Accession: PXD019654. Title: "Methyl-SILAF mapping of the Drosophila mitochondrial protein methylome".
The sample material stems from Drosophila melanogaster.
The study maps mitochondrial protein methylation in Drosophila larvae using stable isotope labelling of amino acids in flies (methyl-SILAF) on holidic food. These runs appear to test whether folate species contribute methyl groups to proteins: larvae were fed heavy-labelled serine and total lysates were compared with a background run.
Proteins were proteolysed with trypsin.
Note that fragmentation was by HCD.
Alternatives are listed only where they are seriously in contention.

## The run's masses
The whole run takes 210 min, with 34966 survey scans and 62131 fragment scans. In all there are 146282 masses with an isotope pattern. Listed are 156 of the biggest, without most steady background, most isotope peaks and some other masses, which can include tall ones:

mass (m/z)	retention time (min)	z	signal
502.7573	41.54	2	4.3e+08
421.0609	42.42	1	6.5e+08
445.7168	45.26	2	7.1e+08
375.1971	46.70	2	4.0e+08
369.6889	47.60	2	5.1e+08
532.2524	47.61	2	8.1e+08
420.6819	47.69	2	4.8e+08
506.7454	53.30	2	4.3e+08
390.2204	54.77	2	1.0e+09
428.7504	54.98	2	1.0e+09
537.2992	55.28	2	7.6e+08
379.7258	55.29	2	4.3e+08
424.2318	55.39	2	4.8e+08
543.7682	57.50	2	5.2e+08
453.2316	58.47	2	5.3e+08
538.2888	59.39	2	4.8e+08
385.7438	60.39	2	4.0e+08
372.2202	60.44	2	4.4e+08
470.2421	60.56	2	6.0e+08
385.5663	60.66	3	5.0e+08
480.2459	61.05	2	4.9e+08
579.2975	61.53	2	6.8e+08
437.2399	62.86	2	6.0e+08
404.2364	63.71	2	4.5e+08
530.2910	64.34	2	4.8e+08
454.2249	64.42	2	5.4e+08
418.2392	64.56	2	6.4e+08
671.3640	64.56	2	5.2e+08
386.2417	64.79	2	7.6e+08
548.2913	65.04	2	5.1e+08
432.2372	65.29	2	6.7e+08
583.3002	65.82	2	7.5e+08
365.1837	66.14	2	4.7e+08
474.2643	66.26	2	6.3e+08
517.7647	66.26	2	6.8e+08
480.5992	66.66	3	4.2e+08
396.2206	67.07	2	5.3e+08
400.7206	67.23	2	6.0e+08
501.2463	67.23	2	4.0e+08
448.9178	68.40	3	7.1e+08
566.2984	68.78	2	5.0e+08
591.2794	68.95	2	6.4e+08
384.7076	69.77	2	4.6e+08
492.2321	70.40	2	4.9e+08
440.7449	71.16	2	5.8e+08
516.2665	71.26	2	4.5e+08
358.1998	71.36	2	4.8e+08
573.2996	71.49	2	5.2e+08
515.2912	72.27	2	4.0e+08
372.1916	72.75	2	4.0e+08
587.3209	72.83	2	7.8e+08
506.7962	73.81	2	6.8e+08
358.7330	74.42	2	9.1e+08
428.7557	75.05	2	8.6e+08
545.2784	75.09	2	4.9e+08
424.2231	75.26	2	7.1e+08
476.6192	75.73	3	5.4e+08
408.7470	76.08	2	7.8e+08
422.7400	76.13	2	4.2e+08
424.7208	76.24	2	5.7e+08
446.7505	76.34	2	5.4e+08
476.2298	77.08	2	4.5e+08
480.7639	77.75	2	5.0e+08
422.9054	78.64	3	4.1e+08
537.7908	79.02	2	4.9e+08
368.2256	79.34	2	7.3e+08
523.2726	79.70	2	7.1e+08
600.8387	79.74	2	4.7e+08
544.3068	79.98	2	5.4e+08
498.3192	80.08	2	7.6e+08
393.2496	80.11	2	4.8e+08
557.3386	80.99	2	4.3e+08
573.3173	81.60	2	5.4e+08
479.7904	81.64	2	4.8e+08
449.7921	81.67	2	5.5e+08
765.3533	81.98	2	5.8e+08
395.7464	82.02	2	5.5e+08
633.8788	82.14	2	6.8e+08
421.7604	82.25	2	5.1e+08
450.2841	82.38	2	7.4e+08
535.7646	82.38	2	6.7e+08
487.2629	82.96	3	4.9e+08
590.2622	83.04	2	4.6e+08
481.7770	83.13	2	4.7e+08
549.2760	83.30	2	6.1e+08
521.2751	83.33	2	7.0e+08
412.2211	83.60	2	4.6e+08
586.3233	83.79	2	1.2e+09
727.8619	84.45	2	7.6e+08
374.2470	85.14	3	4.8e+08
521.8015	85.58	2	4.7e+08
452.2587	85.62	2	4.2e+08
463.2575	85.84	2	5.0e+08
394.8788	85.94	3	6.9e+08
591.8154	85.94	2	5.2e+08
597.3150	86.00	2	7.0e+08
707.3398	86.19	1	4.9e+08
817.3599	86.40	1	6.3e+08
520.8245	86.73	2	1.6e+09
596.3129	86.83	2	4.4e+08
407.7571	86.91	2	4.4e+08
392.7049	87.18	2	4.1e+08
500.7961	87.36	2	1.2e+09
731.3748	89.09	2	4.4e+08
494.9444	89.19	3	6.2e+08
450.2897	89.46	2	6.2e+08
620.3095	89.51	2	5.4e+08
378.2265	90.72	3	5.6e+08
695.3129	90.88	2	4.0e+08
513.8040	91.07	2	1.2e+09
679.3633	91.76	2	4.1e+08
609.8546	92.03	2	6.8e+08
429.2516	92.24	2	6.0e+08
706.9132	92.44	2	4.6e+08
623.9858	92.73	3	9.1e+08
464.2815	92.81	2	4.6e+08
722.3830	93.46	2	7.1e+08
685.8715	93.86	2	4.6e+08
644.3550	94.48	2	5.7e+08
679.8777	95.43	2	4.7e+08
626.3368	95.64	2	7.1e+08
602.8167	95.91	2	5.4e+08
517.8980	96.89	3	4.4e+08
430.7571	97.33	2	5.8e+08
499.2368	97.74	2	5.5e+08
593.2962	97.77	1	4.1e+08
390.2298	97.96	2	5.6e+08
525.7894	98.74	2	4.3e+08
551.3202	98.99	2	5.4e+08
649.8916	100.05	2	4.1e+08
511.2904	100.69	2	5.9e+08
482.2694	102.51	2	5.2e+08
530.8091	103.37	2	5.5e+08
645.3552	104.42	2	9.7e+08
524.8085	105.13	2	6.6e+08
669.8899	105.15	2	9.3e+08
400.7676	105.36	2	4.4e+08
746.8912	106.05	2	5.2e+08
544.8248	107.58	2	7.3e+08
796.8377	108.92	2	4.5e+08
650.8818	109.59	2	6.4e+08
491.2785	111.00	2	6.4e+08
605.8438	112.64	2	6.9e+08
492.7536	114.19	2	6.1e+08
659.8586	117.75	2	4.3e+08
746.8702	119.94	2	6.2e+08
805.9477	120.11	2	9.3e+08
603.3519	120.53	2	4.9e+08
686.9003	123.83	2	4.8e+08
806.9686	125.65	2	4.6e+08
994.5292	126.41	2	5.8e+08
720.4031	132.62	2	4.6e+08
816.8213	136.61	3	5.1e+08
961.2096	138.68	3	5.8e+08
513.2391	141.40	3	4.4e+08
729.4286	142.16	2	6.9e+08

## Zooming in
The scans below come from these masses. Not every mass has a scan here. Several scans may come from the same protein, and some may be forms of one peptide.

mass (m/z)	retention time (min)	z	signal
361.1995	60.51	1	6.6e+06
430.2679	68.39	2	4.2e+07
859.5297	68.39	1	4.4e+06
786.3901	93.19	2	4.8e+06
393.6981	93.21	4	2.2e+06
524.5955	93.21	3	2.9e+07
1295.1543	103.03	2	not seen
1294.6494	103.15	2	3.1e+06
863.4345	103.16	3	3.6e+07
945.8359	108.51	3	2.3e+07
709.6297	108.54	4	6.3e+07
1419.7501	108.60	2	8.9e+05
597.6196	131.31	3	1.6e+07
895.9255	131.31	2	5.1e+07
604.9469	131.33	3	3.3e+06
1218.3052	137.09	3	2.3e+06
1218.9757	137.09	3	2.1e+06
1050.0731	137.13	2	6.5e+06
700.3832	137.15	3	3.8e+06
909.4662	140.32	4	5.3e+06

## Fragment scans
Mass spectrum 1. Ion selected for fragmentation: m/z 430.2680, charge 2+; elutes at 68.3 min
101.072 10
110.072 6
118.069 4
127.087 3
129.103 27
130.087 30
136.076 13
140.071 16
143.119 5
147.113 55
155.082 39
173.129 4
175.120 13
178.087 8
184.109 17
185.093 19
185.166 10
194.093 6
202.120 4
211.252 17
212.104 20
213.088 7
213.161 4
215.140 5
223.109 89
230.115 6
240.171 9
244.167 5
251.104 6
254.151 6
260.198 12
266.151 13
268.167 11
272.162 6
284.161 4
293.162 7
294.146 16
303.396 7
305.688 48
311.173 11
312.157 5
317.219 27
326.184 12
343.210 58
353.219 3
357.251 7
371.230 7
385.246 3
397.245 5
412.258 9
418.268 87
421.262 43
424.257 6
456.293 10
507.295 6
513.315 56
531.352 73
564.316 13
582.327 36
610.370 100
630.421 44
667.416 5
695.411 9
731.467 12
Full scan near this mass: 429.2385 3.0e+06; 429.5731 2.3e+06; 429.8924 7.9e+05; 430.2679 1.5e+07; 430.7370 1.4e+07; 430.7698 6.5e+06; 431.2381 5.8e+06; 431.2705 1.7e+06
Leading candidate: QTVITGIK - 0.99
What each peak is: 147.113 y(1) | 260.198 y(2) | 317.219 y(3) | 418.268 y(4) | 531.352 y(5) | 630.421 y(6) | 731.467 y(7) | 230.115 b(2) | 129.103 y(1)-18 | 130.087 y(1)-17 | 212.104 b(2)-18 | 213.088 b(2)-17 | 311.173 b(3)-18 | 312.157 b(3)-17 | 424.257 b(4)-18 | 582.327 b(6)-18 | 695.411 b(7)-18 | 101.072 a(1) | 202.120 a(2) | 421.262 precursor-18^2+ | 185.166 internal VI-28 | 213.161 internal VI | 215.140 internal IT | 254.151 internal ITG-18 | 272.162 internal ITG | 371.230 internal VITG | 385.246 internal ITGI
Further peaks fit a co-eluting peptide: SYPGIPAR, 2+, precursor 430.74. Ions: 175.120 y(1) | 251.104 b(2) | 343.210 y(3) | 456.293 y(4) | 513.315 y(5) | 610.370 y(6)

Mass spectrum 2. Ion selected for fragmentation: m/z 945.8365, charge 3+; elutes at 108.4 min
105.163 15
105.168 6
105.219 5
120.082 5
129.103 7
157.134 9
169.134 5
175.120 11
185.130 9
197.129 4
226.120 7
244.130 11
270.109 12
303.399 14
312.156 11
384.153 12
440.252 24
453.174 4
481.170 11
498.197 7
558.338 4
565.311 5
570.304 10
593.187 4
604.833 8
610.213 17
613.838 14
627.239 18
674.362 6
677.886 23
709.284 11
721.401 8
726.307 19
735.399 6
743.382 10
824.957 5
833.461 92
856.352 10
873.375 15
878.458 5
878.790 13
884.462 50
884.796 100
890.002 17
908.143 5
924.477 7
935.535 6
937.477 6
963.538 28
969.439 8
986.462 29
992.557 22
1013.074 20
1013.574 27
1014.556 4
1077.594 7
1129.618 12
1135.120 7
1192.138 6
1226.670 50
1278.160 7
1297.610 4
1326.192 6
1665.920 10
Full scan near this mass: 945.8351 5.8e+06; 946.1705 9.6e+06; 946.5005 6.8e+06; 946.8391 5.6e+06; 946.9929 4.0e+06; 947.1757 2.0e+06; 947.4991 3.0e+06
Leading candidate: IAPGDNNEVFIPVDKPHGTIYAQLAR - 0.99
What each peak is: 175.120 y(1) | 558.338 y(5) | 721.401 y(6) | 935.535 y(8) | 992.557 y(9) | 1129.618 y(10) | 565.311 y(10)^2+ | 1226.670 y(11) | 613.838 y(11)^2+ | 677.886 y(12)^2+ | 735.399 y(13)^2+ | 1665.920 y(15) | 833.461 y(15)^2+ | 890.002 y(16)^2+ | 963.538 y(17)^2+ | 1013.074 y(18)^2+ | 1077.594 y(19)^2+ | 1326.192 y(24)^2+ | 884.462 y(24)^3+ | 908.143 y(25)^3+ | 185.130 b(2) | 604.833 y(11)-18^2+ | 157.134 a(2) | 169.134 internal PV-28 | 197.129 internal PV | 226.120 internal APG | 244.130 internal DK | 270.109 internal PGD | 312.156 internal PVD | 384.153 internal PGDN | 440.252 internal PVDK | 498.197 internal PGDNN | 627.239 internal PGDNNE | 674.362 internal PVDKPH | 120.082 imm. F | 884.796 y(24)^3+ 13C | 1013.574 y(18)^2+ 13C

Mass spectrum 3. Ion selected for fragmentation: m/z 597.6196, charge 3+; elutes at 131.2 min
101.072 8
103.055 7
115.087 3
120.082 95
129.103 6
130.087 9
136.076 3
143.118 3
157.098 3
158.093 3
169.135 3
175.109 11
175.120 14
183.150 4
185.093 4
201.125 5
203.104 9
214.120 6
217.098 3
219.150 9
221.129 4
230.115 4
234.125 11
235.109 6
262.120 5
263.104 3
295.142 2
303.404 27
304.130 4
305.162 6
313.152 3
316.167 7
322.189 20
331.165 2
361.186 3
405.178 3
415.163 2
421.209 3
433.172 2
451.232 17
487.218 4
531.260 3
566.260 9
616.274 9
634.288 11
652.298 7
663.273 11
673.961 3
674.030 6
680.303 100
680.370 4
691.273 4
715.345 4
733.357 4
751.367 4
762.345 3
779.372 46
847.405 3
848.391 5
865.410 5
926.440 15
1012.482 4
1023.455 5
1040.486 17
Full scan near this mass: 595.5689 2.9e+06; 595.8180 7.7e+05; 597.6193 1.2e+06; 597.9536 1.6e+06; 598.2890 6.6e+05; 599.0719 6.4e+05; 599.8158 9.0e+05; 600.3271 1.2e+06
Leading candidate: TTQSSFVNFVNDEFR - 0.99
What each peak is: 175.120 y(1) | 322.189 y(2) | 451.232 y(3) | 566.260 y(4) | 680.303 y(5) | 779.372 y(6) | 926.440 y(7) | 1040.486 y(8) | 203.104 b(2) | 331.165 b(3) | 652.298 b(6) | 751.367 b(7) | 865.410 b(8) | 1012.482 b(9) | 158.093 y(1)-17 | 305.162 y(2)-17 | 663.273 y(5)-17 | 762.345 y(6)-17 | 1023.455 y(8)-17 | 185.093 b(2)-18 | 313.152 b(3)-18 | 487.218 b(5)-18 | 634.288 b(6)-18 | 733.357 b(7)-18 | 847.405 b(8)-18 | 848.391 b(8)-17 | 175.109 a(2) | 214.120 internal VN | 217.098 internal SF-18 | 230.115 internal TQ | 234.125 internal NF-28 | 235.109 internal SF | 262.120 internal NF | 421.209 internal SSFV | 101.072 imm. Q | 120.082 imm. F

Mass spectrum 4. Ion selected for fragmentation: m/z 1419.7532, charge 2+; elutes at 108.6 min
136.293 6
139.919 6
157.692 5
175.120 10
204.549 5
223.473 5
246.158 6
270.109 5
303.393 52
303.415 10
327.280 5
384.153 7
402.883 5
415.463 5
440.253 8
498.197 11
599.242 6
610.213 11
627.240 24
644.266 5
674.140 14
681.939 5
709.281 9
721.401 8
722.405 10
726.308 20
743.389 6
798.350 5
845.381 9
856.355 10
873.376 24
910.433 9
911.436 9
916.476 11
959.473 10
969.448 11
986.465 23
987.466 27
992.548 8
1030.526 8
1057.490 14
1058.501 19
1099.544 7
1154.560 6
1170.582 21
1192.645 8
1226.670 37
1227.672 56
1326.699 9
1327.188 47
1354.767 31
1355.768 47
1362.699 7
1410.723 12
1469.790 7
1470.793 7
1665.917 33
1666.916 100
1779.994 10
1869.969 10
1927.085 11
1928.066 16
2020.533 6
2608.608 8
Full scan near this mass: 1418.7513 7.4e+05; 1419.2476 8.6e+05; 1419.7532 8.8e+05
Leading candidate: IAPGDNNEVFIPVDKPHGTIYAQLAR isolated at M+3 - 0.90
What each peak is: 175.120 y(1) | 246.158 y(2) | 721.401 y(6) | 992.548 y(9) | 1226.670 y(11) | 1354.767 y(12) | 1469.790 y(13) | 1665.917 y(15) | 910.433 b(9) | 1057.490 b(10) | 1170.582 b(11) | 722.405 y(6) 13C | 911.436 b(9) 13C | 1058.501 b(10) 13C | 1227.672 y(11) 13C | 1355.768 y(12) 13C | 1470.793 y(13) 13C | 1666.916 y(15) 13C

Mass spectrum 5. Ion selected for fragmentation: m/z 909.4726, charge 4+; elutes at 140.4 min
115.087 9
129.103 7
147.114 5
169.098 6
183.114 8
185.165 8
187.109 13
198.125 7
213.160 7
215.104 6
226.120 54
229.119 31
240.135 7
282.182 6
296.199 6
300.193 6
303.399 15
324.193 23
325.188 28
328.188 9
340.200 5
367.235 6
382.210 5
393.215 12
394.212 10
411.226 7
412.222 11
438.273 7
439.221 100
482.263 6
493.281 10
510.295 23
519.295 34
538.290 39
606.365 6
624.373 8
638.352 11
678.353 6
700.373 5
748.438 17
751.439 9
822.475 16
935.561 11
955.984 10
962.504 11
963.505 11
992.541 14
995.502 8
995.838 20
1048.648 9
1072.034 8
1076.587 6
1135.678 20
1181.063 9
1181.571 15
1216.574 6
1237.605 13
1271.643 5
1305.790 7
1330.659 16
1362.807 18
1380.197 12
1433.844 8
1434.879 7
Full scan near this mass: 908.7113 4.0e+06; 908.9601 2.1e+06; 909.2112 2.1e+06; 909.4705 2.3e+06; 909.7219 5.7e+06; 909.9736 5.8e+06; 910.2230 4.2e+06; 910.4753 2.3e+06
Leading candidate: [Gln->pyro-Glu]-QVLDVLPQVSVISMTMPNKHYFNFDTKPFQK - 0.90
What each peak is: 147.114 y(1) | 519.295 y(4) | 1271.643 y(10) | 955.984 y(15)^2+ | 1072.034 y(17)^2+ | 1181.063 y(19)^2+ | 1237.605 y(20)^2+ | 1330.659 y(22)^2+ | 1380.197 y(23)^2+ | 995.502 y(25)^3+ | 324.193 b(3) | 439.221 b(4) | 538.290 b(5) | 129.103 y(1)-18 | 183.114 a(2) | 296.199 a(3) | 411.226 a(4) | 510.295 a(5) | 282.182 internal SVI-18 | 300.193 internal SVI | 325.188 internal PQV | 328.188 internal VLD | 340.200 internal PNK | 412.222 internal PQVS | 438.273 internal VLPQ | 624.373 internal PQVSVI | 995.838 y(25)^3+ 13C | 1181.571 y(19)^2+ 13C
Further peaks fit a co-eluting peptide: VLTAAGGLSLLALGVYTAK, 2+, precursor 909.55. Ions: 213.160 b(2) | 482.263 y(4) | 638.352 y(6) | 751.439 y(7) | 822.475 y(8) | 935.561 y(9) | 1048.648 y(10) | 1135.678 y(11) | 1305.790 y(13) | 1362.807 y(14) | 1433.844 y(15)

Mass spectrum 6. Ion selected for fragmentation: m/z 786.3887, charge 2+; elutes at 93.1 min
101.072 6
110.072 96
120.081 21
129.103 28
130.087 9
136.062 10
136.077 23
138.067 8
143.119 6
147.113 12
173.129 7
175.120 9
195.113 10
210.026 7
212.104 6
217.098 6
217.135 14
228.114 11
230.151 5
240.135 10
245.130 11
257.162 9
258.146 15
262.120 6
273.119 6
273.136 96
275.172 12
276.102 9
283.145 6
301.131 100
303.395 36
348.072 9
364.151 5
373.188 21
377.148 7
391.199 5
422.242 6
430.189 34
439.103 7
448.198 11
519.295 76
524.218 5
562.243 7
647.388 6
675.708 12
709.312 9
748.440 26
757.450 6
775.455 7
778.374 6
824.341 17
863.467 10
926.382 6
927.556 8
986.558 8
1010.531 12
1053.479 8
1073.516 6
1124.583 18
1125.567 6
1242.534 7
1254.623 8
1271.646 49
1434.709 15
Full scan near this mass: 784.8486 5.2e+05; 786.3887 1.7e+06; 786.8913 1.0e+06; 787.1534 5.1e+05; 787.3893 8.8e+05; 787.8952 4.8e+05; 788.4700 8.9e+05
Compared with scan 5, this peptide measures about 2063.10 Da lighter. Shared peaks include scan 5's y(1), y(4) and y(10).
Leading candidate: HYFNFDTKPFQK - 0.99
What each peak is: 147.113 y(1) | 275.172 y(2) | 422.242 y(3) | 519.295 y(4) | 647.388 y(5) | 748.440 y(6) | 863.467 y(7) | 1010.531 y(8) | 1124.583 y(9) | 1271.646 y(10) | 1434.709 y(11) | 301.131 b(2) | 448.198 b(3) | 562.243 b(4) | 709.312 b(5) | 824.341 b(6) | 1053.479 b(8) | 129.103 y(1)-18 | 130.087 y(1)-17 | 257.162 y(2)-18 | 258.146 y(2)-17 | 1254.623 y(10)-17 | 430.189 b(3)-18 | 273.136 a(2) | 217.135 internal PF-28 | 230.151 internal TK | 245.130 internal PF | 262.120 internal FN | 364.151 internal FDT | 373.188 internal PFQ | 377.148 internal NFD | 524.218 internal FNFD | 101.072 imm. Q | 110.072 imm. H | 120.081 imm. F | 136.077 imm. Y

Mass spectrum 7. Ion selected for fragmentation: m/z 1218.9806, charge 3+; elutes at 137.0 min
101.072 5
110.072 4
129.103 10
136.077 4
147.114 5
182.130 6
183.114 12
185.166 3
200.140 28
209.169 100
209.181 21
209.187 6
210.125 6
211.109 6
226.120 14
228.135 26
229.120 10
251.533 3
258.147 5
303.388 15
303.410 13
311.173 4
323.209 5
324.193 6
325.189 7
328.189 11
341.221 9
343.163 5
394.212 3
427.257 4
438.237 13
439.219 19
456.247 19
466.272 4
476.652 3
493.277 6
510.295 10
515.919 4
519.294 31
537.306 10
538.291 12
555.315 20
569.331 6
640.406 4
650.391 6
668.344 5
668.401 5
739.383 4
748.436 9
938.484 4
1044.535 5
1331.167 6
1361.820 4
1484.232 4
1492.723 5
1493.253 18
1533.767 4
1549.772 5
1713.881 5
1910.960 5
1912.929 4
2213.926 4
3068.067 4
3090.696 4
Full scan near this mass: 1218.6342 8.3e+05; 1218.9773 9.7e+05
Leading candidate: QVLDVLPQ[Deamidated]VSVISMTMPNKHYFNFDTKPFQK isolated at M+2 - 0.40 or QVLDVLPQVSVISMTMPN[Deamidated]KHYFNFDTKPFQK isolated at M+2 - 0.20 or QVLDVLPQVSVISMTMPNKHYFNFDTKPFQK isolated at M+3 - 0.15 or QVLDVLPQVSVISMTMPNKHYFN[Deamidated]FDTKPFQK isolated at M+2 - 0.15
What each peak is for the first candidate: 147.114 y(1) | 519.294 y(4) | 324.193 y(5)^2+ | 748.436 y(6) | 1910.960 y(15) | 1493.253 y(25)^2+ | 1549.772 y(26)^2+ | 228.135 b(2) | 341.221 b(3) | 456.247 b(4) | 555.315 b(5) | 668.401 b(6) | 129.103 y(1)-18 | 258.147 y(2)-17 | 1484.232 y(25)-18^2+ | 210.125 b(2)-18 | 211.109 b(2)-17 | 323.209 b(3)-18 | 438.237 b(4)-18 | 439.219 b(4)-17 | 537.306 b(5)-18 | 538.291 b(5)-17 | 650.391 b(6)-18 | 101.072 a(1) | 200.140 a(2) | 640.406 a(6) | 229.120 internal LD | 328.189 internal VLD | 427.257 internal VLDV | 110.072 imm. H | 136.077 imm. Y

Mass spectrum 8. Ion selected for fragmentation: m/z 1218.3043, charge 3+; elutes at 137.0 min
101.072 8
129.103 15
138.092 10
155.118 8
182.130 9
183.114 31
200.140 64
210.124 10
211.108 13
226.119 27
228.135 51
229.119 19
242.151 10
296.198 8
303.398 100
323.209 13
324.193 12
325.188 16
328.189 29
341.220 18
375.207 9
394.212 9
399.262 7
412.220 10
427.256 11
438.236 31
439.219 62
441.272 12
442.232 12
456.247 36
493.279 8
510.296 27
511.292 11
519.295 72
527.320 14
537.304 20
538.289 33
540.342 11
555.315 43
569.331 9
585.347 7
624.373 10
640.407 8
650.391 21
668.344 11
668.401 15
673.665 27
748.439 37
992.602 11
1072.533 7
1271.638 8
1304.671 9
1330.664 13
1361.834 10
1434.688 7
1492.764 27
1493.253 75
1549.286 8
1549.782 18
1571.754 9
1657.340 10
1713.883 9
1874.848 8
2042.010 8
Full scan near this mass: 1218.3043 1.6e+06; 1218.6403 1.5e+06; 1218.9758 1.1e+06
Leading candidate: QVLDVLPQVSVISMTMPNKHYFNFDTKPFQK isolated at M+1 - 0.85
What each peak is: 138.092 y(2)^2+ | 519.295 y(4) | 324.193 y(5)^2+ | 748.439 y(6) | 1271.638 y(10) | 1434.688 y(11) | 1571.754 y(12) | 2042.010 y(16) | 1330.664 y(22)^2+ | 1492.764 y(25)^2+ | 1549.286 y(26)^2+ | 228.135 b(2) | 341.220 b(3) | 456.247 b(4) | 555.315 b(5) | 668.401 b(6) | 129.103 y(1)-18 | 210.124 b(2)-18 | 211.108 b(2)-17 | 323.209 b(3)-18 | 438.236 b(4)-18 | 439.219 b(4)-17 | 537.304 b(5)-18 | 538.289 b(5)-17 | 650.391 b(6)-18 | 101.072 a(1) | 200.140 a(2) | 527.320 a(5) | 640.407 a(6) | 226.119 internal PQ | 229.119 internal LD | 325.188 internal PQV | 328.189 internal VLD | 399.262 internal VSVI | 412.220 internal PQVS | 427.256 internal VLDV | 441.272 internal LDVL | 442.232 internal DTKP | 511.292 internal PQVSV | 624.373 internal PQVSVI | 1493.253 y(25)^2+ 13C | 1549.782 y(26)^2+ 13C

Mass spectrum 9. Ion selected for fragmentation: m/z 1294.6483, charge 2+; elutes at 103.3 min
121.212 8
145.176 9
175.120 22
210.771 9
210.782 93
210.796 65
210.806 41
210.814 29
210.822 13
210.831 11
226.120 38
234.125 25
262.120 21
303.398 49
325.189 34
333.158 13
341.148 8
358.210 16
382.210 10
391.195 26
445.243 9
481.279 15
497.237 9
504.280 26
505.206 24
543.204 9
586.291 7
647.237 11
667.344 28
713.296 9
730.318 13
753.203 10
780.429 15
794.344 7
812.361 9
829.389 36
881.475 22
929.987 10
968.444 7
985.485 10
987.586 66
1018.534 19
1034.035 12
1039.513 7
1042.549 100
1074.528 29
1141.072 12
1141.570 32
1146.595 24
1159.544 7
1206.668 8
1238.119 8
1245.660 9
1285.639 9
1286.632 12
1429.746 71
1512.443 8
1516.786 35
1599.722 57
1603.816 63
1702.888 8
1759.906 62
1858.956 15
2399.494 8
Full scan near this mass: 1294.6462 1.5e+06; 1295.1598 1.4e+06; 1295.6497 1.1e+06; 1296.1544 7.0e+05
Leading candidate: NFAGDPQVGVSSPSVQHTLYLSER - 0.99
What each peak is: 175.120 y(1) | 391.195 y(3) | 504.280 y(4) | 667.344 y(5) | 780.429 y(6) | 881.475 y(7) | 1018.534 y(8) | 1146.595 y(9) | 1245.660 y(10) | 1429.746 y(12) | 1516.786 y(13) | 1603.816 y(14) | 1702.888 y(15) | 1759.906 y(16) | 1858.956 y(17) | 929.987 y(17)^2+ | 1042.549 y(19)^2+ | 262.120 b(2) | 333.158 b(3) | 505.206 b(5) | 730.318 b(7) | 829.389 b(8) | 985.485 b(10) | 1159.544 b(12) | 1034.035 y(19)-17^2+ | 713.296 b(7)-17 | 812.361 b(8)-17 | 968.444 b(10)-17 | 234.125 a(2) | 1285.639 precursor-18^2+ | 226.120 internal PQ | 325.189 internal PQV | 341.148 internal DPQ | 382.210 internal PQVG | 481.279 internal PQVGV

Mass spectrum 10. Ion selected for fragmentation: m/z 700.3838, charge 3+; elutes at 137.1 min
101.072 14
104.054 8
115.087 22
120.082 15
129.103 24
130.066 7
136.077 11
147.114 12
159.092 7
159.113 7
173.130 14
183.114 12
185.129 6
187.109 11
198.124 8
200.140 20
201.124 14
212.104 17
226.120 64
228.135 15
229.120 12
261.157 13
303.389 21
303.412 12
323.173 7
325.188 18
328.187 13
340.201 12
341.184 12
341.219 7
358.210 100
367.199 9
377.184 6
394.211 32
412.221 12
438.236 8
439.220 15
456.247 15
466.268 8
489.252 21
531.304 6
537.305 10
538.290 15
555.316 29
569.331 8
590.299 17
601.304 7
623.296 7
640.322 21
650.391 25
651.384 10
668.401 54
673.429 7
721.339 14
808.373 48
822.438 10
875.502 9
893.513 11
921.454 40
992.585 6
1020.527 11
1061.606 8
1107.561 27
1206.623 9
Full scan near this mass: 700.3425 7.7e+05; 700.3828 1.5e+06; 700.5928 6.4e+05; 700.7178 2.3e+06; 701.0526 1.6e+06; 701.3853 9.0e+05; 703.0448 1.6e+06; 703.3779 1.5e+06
Leading candidate: QVLDVLPQVSVISMTMPNK - 0.99
What each peak is: 147.114 y(1) | 261.157 y(2) | 358.210 y(3) | 489.252 y(4) | 590.299 y(5) | 721.339 y(6) | 808.373 y(7) | 921.454 y(8) | 1020.527 y(9) | 1107.561 y(10) | 1206.623 y(11) | 228.135 b(2) | 341.219 b(3) | 456.247 b(4) | 555.316 b(5) | 668.401 b(6) | 893.513 b(8) | 992.585 b(9) | 129.103 y(1)-18 | 340.201 y(3)-18 | 341.184 y(3)-17 | 438.236 b(4)-18 | 439.220 b(4)-17 | 537.305 b(5)-18 | 538.290 b(5)-17 | 650.391 b(6)-18 | 875.502 b(8)-18 | 1061.606 b(10)-18 | 101.072 a(1) | 200.140 a(2) | 159.113 internal VS-28 | 173.130 internal IS-28 | 183.114 internal IS-18 | 187.109 internal VS | 198.124 internal PQ-28 | 201.124 internal IS | 212.104 internal PN | 226.120 internal PQ | 229.120 internal LD | 325.188 internal PQV | 328.187 internal VLD | 412.221 internal PQVS | 104.054 imm. M

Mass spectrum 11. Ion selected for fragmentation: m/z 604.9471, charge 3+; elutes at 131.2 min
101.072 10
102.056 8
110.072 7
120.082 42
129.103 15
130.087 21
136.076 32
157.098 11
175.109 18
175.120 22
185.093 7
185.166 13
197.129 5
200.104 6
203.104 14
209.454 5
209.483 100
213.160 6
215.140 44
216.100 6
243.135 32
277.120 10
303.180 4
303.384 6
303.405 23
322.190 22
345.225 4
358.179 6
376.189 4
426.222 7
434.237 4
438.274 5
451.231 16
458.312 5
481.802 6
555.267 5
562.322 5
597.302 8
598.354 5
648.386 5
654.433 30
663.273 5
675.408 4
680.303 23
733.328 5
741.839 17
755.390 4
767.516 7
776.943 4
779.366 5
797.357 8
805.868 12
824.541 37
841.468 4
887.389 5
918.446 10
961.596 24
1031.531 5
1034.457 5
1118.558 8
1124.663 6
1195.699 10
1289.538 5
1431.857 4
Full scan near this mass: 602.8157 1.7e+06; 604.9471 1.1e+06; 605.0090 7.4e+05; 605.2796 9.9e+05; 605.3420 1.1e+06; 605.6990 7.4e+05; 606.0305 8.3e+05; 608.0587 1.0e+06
Leading candidate: unassigned

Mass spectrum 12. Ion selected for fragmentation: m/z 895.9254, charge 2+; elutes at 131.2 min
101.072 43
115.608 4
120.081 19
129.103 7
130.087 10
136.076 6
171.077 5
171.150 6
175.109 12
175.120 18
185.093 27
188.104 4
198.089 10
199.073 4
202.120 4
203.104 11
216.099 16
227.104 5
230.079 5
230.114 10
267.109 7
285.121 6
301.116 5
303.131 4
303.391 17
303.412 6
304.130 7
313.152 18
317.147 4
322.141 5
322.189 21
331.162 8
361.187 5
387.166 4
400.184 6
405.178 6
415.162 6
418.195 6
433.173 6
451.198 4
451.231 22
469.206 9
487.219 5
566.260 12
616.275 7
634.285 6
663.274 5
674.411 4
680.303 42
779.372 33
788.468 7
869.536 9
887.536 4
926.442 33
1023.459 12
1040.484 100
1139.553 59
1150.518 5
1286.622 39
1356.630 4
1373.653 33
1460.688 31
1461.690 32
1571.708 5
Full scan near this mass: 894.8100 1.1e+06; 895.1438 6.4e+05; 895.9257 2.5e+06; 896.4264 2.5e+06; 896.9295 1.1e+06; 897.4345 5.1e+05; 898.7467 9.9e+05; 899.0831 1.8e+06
Same neutral mass as scan 3, at another charge and at about the same time. Recurring here: that scan's y(1), y(2), y(3), y(4), y(5), y(6), y(7) and y(8).
Leading candidate: TTQSSFVNFVNDEFR - 0.99
What each peak is: 175.120 y(1) | 322.189 y(2) | 451.231 y(3) | 566.260 y(4) | 680.303 y(5) | 779.372 y(6) | 926.442 y(7) | 1040.484 y(8) | 1139.553 y(9) | 1286.622 y(10) | 1373.653 y(11) | 1460.688 y(12) | 203.104 b(2) | 331.162 b(3) | 418.195 b(4) | 663.274 y(5)-17 | 1023.459 y(8)-17 | 1356.630 y(11)-17 | 1571.708 y(13)-17 | 185.093 b(2)-18 | 313.152 b(3)-18 | 400.184 b(4)-18 | 487.219 b(5)-18 | 634.285 b(6)-18 | 175.109 a(2) | 188.104 internal QS-28 | 198.089 internal QS-18 | 202.120 internal TQ-28 | 216.099 internal QS | 230.079 internal ND | 230.114 internal TQ | 285.121 internal QSS-18 | 303.131 internal QSS | 304.130 internal SSF-18 | 317.147 internal TQS | 322.141 internal SSF | 361.187 internal FVN | 101.072 imm. Q | 120.081 imm. F | 1461.690 y(12) 13C

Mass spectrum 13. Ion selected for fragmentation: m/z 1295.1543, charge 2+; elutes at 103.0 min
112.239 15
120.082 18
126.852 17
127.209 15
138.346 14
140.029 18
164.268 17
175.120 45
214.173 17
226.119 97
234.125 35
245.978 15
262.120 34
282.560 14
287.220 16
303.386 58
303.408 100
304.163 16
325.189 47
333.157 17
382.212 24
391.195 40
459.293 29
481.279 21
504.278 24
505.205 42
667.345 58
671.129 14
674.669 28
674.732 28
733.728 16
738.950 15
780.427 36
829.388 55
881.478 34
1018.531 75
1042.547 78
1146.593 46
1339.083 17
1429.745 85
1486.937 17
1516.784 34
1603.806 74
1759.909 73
Leading candidate: NFAGDPQVGVSSPSVQHTLYLSER isolated at M+1 - 0.99
What each peak is: 175.120 y(1) | 304.163 y(2) | 391.195 y(3) | 504.278 y(4) | 667.345 y(5) | 780.427 y(6) | 881.478 y(7) | 1018.531 y(8) | 1146.593 y(9) | 1429.745 y(12) | 1516.784 y(13) | 1603.806 y(14) | 1759.909 y(16) | 1042.547 y(19)^2+ | 262.120 b(2) | 333.157 b(3) | 505.205 b(5) | 829.388 b(8) | 234.125 a(2) | 226.119 internal PQ | 325.189 internal PQV | 382.212 internal PQVG | 481.279 internal PQVGV | 120.082 imm. F

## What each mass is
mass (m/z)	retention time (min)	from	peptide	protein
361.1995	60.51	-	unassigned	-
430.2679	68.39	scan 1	QTVITGIK	Uro
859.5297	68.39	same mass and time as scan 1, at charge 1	QTVITGIK	Uro
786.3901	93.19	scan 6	HYFNFDTKPFQK	Uro
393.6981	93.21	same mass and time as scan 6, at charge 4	HYFNFDTKPFQK	Uro
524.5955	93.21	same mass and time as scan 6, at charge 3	HYFNFDTKPFQK	Uro
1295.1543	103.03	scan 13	NFAGDPQVGVSSPSVQHTLYLSER isolated at M+1	Uro
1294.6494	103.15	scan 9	NFAGDPQVGVSSPSVQHTLYLSER	Uro
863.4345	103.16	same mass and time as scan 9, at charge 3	NFAGDPQVGVSSPSVQHTLYLSER	Uro
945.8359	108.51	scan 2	IAPGDNNEVFIPVDKPHGTIYAQLAR	Uro
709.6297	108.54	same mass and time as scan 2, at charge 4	IAPGDNNEVFIPVDKPHGTIYAQLAR	Uro
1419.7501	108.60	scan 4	IAPGDNNEVFIPVDKPHGTIYAQLAR isolated at M+3	Uro
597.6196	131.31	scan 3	TTQSSFVNFVNDEFR	Uro
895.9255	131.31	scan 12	TTQSSFVNFVNDEFR	Uro
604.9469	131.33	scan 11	unassigned	-
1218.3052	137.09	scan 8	QVLDVLPQVSVISMTMPNKHYFNFDTKPFQK isolated at M+1	Uro
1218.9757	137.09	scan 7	QVLDVLPQ[Deamidated]VSVISMTMPNKHYFNFDTKPFQK isolated at M+2 (uncertain)	Uro
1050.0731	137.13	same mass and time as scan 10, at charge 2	QVLDVLPQVSVISMTMPNK	Uro
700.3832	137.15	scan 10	QVLDVLPQVSVISMTMPNK	Uro
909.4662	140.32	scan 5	[Gln->pyro-Glu]-QVLDVLPQVSVISMTMPNKHYFNFDTKPFQK	Uro

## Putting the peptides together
- Scans 1, 2, 3, 4, 5, 6, 7, 8, 9, 10, 12 and 13: 7 peptides of Uricase (Uro, P16163). These scans cover residues 195-202, 209-223 and 265-345 of its 352 residues.